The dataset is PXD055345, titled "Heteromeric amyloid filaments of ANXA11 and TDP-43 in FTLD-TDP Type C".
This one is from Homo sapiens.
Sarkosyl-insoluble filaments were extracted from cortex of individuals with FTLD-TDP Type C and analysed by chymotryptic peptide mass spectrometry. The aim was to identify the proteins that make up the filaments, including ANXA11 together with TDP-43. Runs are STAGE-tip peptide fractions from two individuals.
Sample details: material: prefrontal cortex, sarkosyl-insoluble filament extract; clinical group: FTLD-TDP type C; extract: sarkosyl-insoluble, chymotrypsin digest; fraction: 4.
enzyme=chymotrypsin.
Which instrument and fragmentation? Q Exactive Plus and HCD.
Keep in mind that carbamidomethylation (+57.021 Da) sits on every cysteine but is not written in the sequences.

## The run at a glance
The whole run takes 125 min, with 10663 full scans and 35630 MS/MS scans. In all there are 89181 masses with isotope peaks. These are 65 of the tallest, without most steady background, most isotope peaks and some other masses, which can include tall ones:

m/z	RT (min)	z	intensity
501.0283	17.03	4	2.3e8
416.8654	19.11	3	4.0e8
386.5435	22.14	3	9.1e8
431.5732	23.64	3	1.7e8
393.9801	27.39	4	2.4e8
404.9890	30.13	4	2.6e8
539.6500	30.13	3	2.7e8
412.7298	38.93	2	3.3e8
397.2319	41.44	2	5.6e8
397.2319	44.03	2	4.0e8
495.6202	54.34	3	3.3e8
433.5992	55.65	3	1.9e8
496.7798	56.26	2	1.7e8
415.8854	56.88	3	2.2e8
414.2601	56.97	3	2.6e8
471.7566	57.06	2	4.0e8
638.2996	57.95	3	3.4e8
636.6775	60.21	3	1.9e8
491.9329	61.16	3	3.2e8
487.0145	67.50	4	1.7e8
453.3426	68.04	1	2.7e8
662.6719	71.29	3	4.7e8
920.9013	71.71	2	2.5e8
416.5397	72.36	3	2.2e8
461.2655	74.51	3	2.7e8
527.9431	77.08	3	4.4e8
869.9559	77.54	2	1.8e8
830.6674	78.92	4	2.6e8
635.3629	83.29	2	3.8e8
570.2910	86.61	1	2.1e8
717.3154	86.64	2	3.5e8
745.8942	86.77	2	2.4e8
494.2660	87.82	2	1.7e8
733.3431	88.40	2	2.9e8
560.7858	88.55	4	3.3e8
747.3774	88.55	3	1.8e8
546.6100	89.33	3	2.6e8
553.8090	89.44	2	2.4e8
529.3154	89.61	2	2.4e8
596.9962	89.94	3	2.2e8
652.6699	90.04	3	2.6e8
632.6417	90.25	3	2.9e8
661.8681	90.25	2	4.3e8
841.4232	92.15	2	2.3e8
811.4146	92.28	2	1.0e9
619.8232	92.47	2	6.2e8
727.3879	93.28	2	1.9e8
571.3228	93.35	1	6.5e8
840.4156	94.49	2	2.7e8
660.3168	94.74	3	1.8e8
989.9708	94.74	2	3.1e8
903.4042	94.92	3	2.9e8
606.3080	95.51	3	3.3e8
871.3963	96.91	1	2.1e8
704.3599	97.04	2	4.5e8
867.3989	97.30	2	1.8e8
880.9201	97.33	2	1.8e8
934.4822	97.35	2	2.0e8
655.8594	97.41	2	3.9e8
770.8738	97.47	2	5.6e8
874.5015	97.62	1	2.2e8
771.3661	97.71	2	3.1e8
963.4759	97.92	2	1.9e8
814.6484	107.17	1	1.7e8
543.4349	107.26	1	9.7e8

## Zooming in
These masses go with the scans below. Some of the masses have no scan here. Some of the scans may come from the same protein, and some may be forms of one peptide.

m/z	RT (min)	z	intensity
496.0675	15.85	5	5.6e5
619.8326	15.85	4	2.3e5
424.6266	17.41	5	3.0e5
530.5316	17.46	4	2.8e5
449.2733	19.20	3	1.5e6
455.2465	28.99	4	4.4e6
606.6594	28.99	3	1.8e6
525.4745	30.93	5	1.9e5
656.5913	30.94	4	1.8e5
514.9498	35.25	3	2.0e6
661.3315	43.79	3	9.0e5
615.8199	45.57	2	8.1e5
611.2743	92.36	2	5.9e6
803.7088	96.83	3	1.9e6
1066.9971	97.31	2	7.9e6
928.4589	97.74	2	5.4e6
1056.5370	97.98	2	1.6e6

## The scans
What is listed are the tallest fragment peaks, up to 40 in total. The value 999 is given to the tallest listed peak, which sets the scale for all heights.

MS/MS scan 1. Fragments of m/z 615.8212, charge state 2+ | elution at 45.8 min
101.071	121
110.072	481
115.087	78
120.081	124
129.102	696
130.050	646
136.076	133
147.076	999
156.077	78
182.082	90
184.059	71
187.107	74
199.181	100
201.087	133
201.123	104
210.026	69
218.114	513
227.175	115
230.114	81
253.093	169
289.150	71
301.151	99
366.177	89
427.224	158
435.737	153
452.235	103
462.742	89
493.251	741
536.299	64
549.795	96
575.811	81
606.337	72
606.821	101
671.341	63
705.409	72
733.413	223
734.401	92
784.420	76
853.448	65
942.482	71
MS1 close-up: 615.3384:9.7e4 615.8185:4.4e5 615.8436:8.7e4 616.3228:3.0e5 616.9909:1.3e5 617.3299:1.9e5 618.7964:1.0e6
Assignments: {"y1": 147.076, "y2": 218.114, "y3": 289.150, "b2": 227.175, "b7": 784.420, "b9": 942.482, "y1-NH3": 130.050, "y2-NH3": 201.087, "b8-H2O": 853.448, "a2": 199.181, "int SAA": 230.114, "int NVS": 301.151, "imm Q": 101.071}
Possible peptides: {"ILDQTNVSAAAQ": "very likely"}
Protein: Heterogeneous nuclear ribonucleoprotein U (HNRNPU, Q00839)

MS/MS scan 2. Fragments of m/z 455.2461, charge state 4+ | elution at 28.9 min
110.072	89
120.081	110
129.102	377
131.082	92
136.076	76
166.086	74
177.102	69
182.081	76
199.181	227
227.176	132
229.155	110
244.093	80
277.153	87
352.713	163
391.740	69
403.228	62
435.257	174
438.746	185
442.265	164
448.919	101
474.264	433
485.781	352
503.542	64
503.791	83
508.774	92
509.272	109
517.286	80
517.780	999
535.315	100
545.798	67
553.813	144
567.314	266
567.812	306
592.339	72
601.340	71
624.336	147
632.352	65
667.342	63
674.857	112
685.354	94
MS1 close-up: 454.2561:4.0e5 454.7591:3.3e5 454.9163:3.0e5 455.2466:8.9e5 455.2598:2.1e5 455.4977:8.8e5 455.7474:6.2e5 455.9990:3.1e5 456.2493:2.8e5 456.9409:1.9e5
Assignments: {"y6++": 403.228, "y7++": 438.746, "y8++": 474.264, "y9++": 517.780, "y10++": 567.314, "y11++": 624.336, "y12++": 674.857, "b2": 227.176, "b6": 685.354, "y8-CH4SO++": 442.265, "y9-CH4SO++": 485.781, "y9-H2O++": 508.774, "y9-NH3++": 509.272, "y10-CH4SO++": 535.315, "y11-CH4SO++": 592.339, "b6-H2O": 667.342, "a2": 199.181, "int DQ": 244.093, "y10++ M+1": 567.812}
Possible peptides: {"ILDQTNVSAAAQRRKM(+15.99)": "near certain"}
Protein: Heterogeneous nuclear ribonucleoprotein U (HNRNPU, Q00839)

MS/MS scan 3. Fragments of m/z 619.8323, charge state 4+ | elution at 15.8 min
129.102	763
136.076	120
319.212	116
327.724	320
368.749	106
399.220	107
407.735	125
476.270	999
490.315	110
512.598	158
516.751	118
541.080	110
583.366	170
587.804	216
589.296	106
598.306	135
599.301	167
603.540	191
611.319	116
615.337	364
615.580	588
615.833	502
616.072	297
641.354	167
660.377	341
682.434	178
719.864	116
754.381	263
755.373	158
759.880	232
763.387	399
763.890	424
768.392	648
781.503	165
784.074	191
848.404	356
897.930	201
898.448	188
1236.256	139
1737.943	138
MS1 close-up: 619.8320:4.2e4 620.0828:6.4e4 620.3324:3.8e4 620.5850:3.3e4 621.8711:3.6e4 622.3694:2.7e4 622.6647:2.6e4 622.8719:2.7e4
Assignments: {"y5": 660.377, "y7++": 476.270, "y9++": 598.306, "y11++": 719.864, "y12++": 768.392, "y12+++": 512.598, "y13++": 848.404, "y14++": 897.930, "b5": 583.366, "b6": 682.434, "b7": 781.503, "b11++": 641.354, "b13++": 763.387, "y1-H2O": 129.102, "y9-H2O++": 589.296, "y12-NH3++": 759.880, "b13-H2O++": 754.381, "precursor-NH3++++": 615.580, "imm Y": 136.076, "precursor-NH3++++ M+1": 615.833, "b13++ M+1": 763.890}
Possible peptides: {"QRKAVVVCPKDEDYKQRTQK": "very likely"}
Protein: Heterogeneous nuclear ribonucleoprotein U (HNRNPU, Q00839)

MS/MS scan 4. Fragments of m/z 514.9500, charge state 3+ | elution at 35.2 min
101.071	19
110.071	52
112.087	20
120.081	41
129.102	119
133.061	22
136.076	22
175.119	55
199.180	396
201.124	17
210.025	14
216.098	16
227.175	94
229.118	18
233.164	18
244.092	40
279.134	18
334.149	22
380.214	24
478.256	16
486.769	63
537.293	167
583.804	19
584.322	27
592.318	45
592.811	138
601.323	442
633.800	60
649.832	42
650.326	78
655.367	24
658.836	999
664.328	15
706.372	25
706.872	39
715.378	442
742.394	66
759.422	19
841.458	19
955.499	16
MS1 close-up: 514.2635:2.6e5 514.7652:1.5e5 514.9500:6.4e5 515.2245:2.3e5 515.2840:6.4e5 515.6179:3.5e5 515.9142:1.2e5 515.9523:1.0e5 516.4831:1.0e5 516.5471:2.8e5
Against scan 2, the neutral mass is about 275.13 Da lighter. Shared peaks include scan 2's b2. Moved by the same mass, divided by the ion's charge: that scan's y9++ to 380.214 (y7++ here), y11++ to 486.769 (y9++ here), y12++ to 537.293 (y10++ here).
Assignments: {"y1": 175.119, "y7": 759.422, "y7++": 380.214, "y9++": 486.769, "y10++": 537.293, "y11++": 601.323, "y12++": 658.836, "y13++": 715.378, "b2": 227.175, "y5-NH3": 584.322, "y6-NH3": 655.367, "y7-NH3": 742.394, "y8-NH3": 841.458, "y9-NH3": 955.499, "y9-NH3++": 478.256, "y11-H2O++": 592.318, "y11-NH3++": 592.811, "y12-H2O++": 649.832, "y12-NH3++": 650.326, "y13-H2O++": 706.372, "a2": 199.180, "int LD-CO": 201.124, "int TN": 216.098, "int LD": 229.118, "int DQ": 244.092, "imm Q": 101.071, "imm R-NH3": 112.087, "y13-H2O++ M+1": 706.872}
Possible peptides: {"ILDQTNVSAAAQRR": "near certain"}
Protein: Heterogeneous nuclear ribonucleoprotein U (HNRNPU, Q00839)

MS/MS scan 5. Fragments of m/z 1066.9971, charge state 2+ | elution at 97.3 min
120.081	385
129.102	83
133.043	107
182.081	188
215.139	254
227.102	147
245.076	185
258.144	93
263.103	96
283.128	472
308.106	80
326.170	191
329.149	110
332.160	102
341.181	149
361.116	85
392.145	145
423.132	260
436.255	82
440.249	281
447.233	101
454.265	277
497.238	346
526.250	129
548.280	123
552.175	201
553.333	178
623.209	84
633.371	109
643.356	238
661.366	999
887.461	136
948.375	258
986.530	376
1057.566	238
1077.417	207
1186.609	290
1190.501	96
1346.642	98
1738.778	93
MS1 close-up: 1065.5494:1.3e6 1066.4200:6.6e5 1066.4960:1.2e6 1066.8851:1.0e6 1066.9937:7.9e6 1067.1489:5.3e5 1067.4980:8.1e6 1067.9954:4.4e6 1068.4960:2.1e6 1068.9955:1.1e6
Assignments: {"y1": 182.081, "y2": 283.128, "b4": 447.233, "b5": 548.280, "b6": 661.366, "b8": 887.461, "b9": 986.530, "b10": 1057.566, "b11": 1186.609, "b12": 1346.642, "b6-H2O": 643.356, "a6": 633.371, "int TL": 215.139, "int PE": 227.102, "int DE": 245.076, "int FD": 263.103, "int CF": 308.106, "int PEV": 326.170, "int AEC": 361.116, "int FDE": 392.145, "int CFD": 423.132, "int PEVAE": 526.250, "int ECFD": 552.175, "imm F": 120.081, "imm C(cam)": 133.043}
Possible peptides: {"KGNFTLPEVAECFDEITY": "near certain"}
Protein: Heterogeneous nuclear ribonucleoprotein U (HNRNPU, Q00839)

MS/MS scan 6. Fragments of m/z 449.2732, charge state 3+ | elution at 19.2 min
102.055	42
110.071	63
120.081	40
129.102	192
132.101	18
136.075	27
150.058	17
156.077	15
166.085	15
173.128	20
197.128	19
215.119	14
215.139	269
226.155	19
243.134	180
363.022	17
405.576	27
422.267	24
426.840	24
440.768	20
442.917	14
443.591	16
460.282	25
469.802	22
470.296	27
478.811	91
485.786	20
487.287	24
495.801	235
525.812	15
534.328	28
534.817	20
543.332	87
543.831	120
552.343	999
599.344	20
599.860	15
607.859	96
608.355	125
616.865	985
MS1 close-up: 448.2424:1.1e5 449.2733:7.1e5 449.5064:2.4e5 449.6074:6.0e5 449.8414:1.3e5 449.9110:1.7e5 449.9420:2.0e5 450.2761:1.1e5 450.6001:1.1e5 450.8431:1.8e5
Assignments: {"y1": 166.085, "y7++": 460.282, "y8++": 495.801, "y9++": 552.343, "y10++": 616.865, "b2": 243.134, "y8-NH3++": 487.287, "y9-NH3++": 543.831, "y10-H2O++": 607.859, "y10-NH3++": 608.355, "a2": 215.139, "imm E": 102.055, "imm F": 120.081}
Possible peptides: {"IEIAARKKRNF": "very likely"}
Protein: Heterogeneous nuclear ribonucleoprotein U (HNRNPU, Q00839)

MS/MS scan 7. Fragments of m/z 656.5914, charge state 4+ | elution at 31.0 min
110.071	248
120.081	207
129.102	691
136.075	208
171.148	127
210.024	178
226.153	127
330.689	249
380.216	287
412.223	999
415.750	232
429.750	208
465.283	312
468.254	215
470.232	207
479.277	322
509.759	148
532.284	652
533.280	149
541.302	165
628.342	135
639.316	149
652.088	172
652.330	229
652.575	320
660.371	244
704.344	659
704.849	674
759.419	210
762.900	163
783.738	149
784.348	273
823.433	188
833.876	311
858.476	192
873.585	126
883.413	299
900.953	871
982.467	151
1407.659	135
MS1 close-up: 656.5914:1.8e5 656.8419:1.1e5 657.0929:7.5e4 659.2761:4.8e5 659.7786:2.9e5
Assignments: {"y4": 532.284, "y5": 660.371, "y5++": 330.689, "y6": 823.433, "y6++": 412.223, "y11": 1407.659, "y11++": 704.344, "y12++": 784.348, "y13++": 833.876, "y14++": 883.413, "b7": 759.419, "b7++": 380.216, "b8": 858.476, "b8++": 429.750, "b9++": 479.277, "b16++": 900.953, "b17++": 982.467, "precursor-H2O++++": 652.088, "precursor-NH3++++": 652.330, "int PK": 226.153, "imm F": 120.081, "imm Y": 136.075, "precursor-NH3++++ M+1": 652.575, "y11++ M+1": 704.849}
Possible peptides: {"AGFQRKAVVVCPKDEDYKQRTQ": "very likely"}
Protein: Heterogeneous nuclear ribonucleoprotein U (HNRNPU, Q00839)

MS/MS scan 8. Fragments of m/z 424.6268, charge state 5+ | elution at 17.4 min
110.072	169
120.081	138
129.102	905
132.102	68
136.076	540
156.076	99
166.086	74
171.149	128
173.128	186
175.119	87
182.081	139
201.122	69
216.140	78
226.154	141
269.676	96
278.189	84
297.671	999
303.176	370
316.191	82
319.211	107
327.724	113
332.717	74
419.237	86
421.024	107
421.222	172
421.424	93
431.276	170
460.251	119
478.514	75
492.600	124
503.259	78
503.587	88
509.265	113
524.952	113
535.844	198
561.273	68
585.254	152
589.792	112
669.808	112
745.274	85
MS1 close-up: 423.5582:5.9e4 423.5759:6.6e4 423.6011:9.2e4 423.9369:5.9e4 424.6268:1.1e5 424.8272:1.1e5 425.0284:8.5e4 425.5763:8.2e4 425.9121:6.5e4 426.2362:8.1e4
Compared with scan 3, the neutral mass is about 357.20 Da lighter. Shifted by that mass, divided by the ion's charge: that scan's y5 to 303.176 (y2 here), y7++ to 297.671 (y4++ here), y12++ to 589.792 (y9++ here), y13++ to 669.808 (y10++ here).
Assignments: {"y1": 175.119, "y2": 303.176, "y3": 431.276, "y3++": 216.140, "y4++": 297.671, "y9++": 589.792, "y10++": 669.808, "b13+++": 509.265, "b6-H2O++": 332.717, "precursor-H2O^5": 421.024, "precursor-NH3^5": 421.222, "int PK": 226.154, "int PKDED": 585.254, "imm Y": 136.076, "precursor-NH3^5 M+1": 421.424}
Possible peptides: {"QRKAVVVCPKDEDYKQR": "very likely"}
Protein: Heterogeneous nuclear ribonucleoprotein U (HNRNPU, Q00839)

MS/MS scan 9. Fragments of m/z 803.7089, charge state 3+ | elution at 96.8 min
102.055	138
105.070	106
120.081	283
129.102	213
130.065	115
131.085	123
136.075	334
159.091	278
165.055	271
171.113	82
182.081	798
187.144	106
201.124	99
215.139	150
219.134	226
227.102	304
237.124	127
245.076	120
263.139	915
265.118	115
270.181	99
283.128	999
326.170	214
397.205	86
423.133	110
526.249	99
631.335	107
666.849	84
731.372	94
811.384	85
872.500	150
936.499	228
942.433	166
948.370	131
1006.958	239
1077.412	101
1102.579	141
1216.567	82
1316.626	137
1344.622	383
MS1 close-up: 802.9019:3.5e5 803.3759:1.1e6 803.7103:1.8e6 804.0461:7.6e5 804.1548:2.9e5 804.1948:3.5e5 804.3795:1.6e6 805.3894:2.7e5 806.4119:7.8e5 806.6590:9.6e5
Assignments: {"y1": 182.081, "y2": 283.128, "b8": 936.499, "b11++": 631.335, "b12++": 666.849, "b13++": 731.372, "b14++": 811.384, "b16++": 942.433, "b17++": 1006.958, "y2-H2O": 265.118, "b8-CH4SO": 872.500, "int VA": 171.113, "int TL-CO": 187.144, "int TL": 215.139, "int PE": 227.102, "int DE": 245.076, "int PEV": 326.170, "int PEVA": 397.205, "int CFD": 423.133, "int PEVAE": 526.249, "imm E": 102.055, "imm F": 120.081, "imm Y": 136.075}
Possible peptides: {"KM(+15.99)KGNFTLPEVAECFDEITY via the M+1 peak": "very likely"}
Protein: Heterogeneous nuclear ribonucleoprotein U (HNRNPU, Q00839)

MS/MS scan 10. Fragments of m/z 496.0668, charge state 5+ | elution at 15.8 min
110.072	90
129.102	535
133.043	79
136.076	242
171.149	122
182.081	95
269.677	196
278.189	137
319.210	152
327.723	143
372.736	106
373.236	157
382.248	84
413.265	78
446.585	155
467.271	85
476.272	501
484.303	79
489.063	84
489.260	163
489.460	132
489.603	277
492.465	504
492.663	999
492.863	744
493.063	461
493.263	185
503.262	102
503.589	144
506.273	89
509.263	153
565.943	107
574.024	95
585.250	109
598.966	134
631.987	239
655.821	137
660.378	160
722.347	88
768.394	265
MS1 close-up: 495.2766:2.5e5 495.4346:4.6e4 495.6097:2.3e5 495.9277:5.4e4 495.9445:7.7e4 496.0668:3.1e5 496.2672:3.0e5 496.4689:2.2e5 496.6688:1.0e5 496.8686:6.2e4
The same neutral mass as scan 3, in a different charge state and at about the same time. Shared peaks include scan 3's y5, y7++ and y12++.
Assignments: {"y5": 660.378, "y7++": 476.272, "y10++": 655.821, "y12++": 768.394, "y13+++": 565.943, "y14+++": 598.966, "y15+++": 631.987, "b3": 413.265, "b4": 484.303, "b13+++": 509.263, "y1-H2O": 129.102, "b4-NH3": 467.271, "b7-H2O++": 382.248, "precursor-H2O^5": 492.465, "precursor-NH3^5": 492.663, "int PKDED": 585.250, "imm C(cam)": 133.043, "imm Y": 136.076, "precursor-NH3^5 M+1": 492.863, "precursor-NH3^5 M+2": 493.063, "precursor-NH3^5 M+3": 493.263}
Possible peptides: {"QRKAVVVCPKDEDYKQRTQK": "very likely"}
Protein: Heterogeneous nuclear ribonucleoprotein U (HNRNPU, Q00839)

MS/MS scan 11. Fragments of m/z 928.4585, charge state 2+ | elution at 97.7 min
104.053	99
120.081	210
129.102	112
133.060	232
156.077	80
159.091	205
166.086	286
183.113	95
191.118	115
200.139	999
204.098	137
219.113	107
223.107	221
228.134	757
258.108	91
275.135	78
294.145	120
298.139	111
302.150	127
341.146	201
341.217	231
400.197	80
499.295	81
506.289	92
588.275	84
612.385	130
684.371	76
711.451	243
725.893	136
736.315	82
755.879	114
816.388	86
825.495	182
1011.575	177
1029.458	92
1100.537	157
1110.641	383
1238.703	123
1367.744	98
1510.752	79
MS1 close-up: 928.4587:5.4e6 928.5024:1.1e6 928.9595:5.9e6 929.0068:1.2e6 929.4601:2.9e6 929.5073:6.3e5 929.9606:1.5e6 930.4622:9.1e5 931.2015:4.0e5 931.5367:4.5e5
Assignments: {"y1": 166.086, "y2": 223.107, "y3": 294.145, "y9": 1029.458, "b2": 228.134, "b3": 341.217, "a2": 200.139, "imm M": 104.053, "imm F": 120.081}
Possible peptides: {"NILGTNTIMDKMMVAGF": "very likely"}
Protein: Heterogeneous nuclear ribonucleoprotein U (HNRNPU, Q00839)

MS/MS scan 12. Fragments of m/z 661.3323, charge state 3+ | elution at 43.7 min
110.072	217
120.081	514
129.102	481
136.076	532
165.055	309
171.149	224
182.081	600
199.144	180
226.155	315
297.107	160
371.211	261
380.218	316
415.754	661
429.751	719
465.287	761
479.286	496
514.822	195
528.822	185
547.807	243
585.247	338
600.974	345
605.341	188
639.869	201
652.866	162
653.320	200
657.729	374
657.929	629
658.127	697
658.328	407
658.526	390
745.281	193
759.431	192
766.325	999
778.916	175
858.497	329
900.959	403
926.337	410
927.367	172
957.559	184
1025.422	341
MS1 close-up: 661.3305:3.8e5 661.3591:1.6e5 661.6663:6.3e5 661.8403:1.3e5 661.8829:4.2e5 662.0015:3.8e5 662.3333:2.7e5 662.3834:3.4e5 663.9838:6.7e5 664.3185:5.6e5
Relative to scan 7, this peptide measures about 641.36 Da lighter. The peaks in common include scan 7's b7, b7++, b8++, b9++ and b16++.
Assignments: {"y1": 182.081, "y2": 297.107, "y6": 766.325, "y8": 1025.422, "b7": 759.431, "b7++": 380.218, "b8": 858.497, "b8++": 429.751, "b9": 957.559, "b9++": 479.286, "b10++": 528.822, "b14++": 778.916, "b16++": 900.959, "b7-H2O++": 371.211, "int VV-CO": 171.149, "int VV": 199.144, "int PK": 226.155, "int PKDED": 585.247, "imm F": 120.081, "imm Y": 136.076}
Possible peptides: {"AGFQRKAVVVCPKDEDY": "near certain"}
Protein: Heterogeneous nuclear ribonucleoprotein U (HNRNPU, Q00839)

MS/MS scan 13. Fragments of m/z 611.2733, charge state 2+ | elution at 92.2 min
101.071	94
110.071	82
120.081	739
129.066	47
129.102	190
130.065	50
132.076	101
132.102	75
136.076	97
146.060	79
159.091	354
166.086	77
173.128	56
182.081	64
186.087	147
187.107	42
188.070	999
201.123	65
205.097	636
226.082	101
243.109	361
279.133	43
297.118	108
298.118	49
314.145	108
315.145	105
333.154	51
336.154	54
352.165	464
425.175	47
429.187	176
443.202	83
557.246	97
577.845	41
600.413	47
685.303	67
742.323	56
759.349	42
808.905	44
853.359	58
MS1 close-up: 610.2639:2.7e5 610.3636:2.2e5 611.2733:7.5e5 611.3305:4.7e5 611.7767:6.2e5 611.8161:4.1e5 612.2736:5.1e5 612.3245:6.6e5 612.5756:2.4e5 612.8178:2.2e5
Assignments: {"y1": 205.097, "y2": 352.165, "b2": 243.109, "b3": 429.187, "b4": 557.246, "b5": 685.303, "b6": 742.323, "b2-NH3": 226.082, "b7-NH3": 853.359, "int QG": 186.087, "int QQG": 314.145, "int QW": 315.145, "int GQF": 333.154, "int QWQ": 443.202, "imm Q": 101.071, "imm F": 120.081, "imm W": 159.091}
Possible peptides: {"NQWQQGQFW": "near certain"}
Protein: Heterogeneous nuclear ribonucleoprotein U (HNRNPU, Q00839)

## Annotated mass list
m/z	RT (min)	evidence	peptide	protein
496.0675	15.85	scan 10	QRKAVVVCPKDEDYKQRTQK	HNRNPU
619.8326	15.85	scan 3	QRKAVVVCPKDEDYKQRTQK	HNRNPU
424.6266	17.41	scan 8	QRKAVVVCPKDEDYKQR	HNRNPU
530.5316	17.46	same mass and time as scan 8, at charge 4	QRKAVVVCPKDEDYKQR	HNRNPU
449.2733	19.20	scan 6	IEIAARKKRNF	HNRNPU
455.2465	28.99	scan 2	ILDQTNVSAAAQRRKM(+15.99)	HNRNPU
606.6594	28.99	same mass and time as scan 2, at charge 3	ILDQTNVSAAAQRRKM(+15.99)	HNRNPU
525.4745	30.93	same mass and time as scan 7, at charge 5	AGFQRKAVVVCPKDEDYKQRTQ	HNRNPU
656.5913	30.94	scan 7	AGFQRKAVVVCPKDEDYKQRTQ	HNRNPU
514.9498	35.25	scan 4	ILDQTNVSAAAQRR	HNRNPU
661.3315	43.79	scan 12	AGFQRKAVVVCPKDEDY	HNRNPU
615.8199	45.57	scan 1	ILDQTNVSAAAQ	HNRNPU
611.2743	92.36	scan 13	NQWQQGQFW	HNRNPU
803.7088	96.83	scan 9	KM(+15.99)KGNFTLPEVAECFDEITY via the M+1 peak	HNRNPU
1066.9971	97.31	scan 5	KGNFTLPEVAECFDEITY	HNRNPU
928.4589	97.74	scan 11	NILGTNTIMDKMMVAGF	HNRNPU
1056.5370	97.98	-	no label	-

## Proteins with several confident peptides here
- Scans 1, 2, 3, 4, 5, 6, 7, 8, 9, 10, 11, 12 and 13: 12 peptides of Heterogeneous nuclear ribonucleoprotein U (HNRNPU, Q00839). These scans cover residues 526-542, 567-593, 597-619, 635-654 and 803-811 of its 825 residues.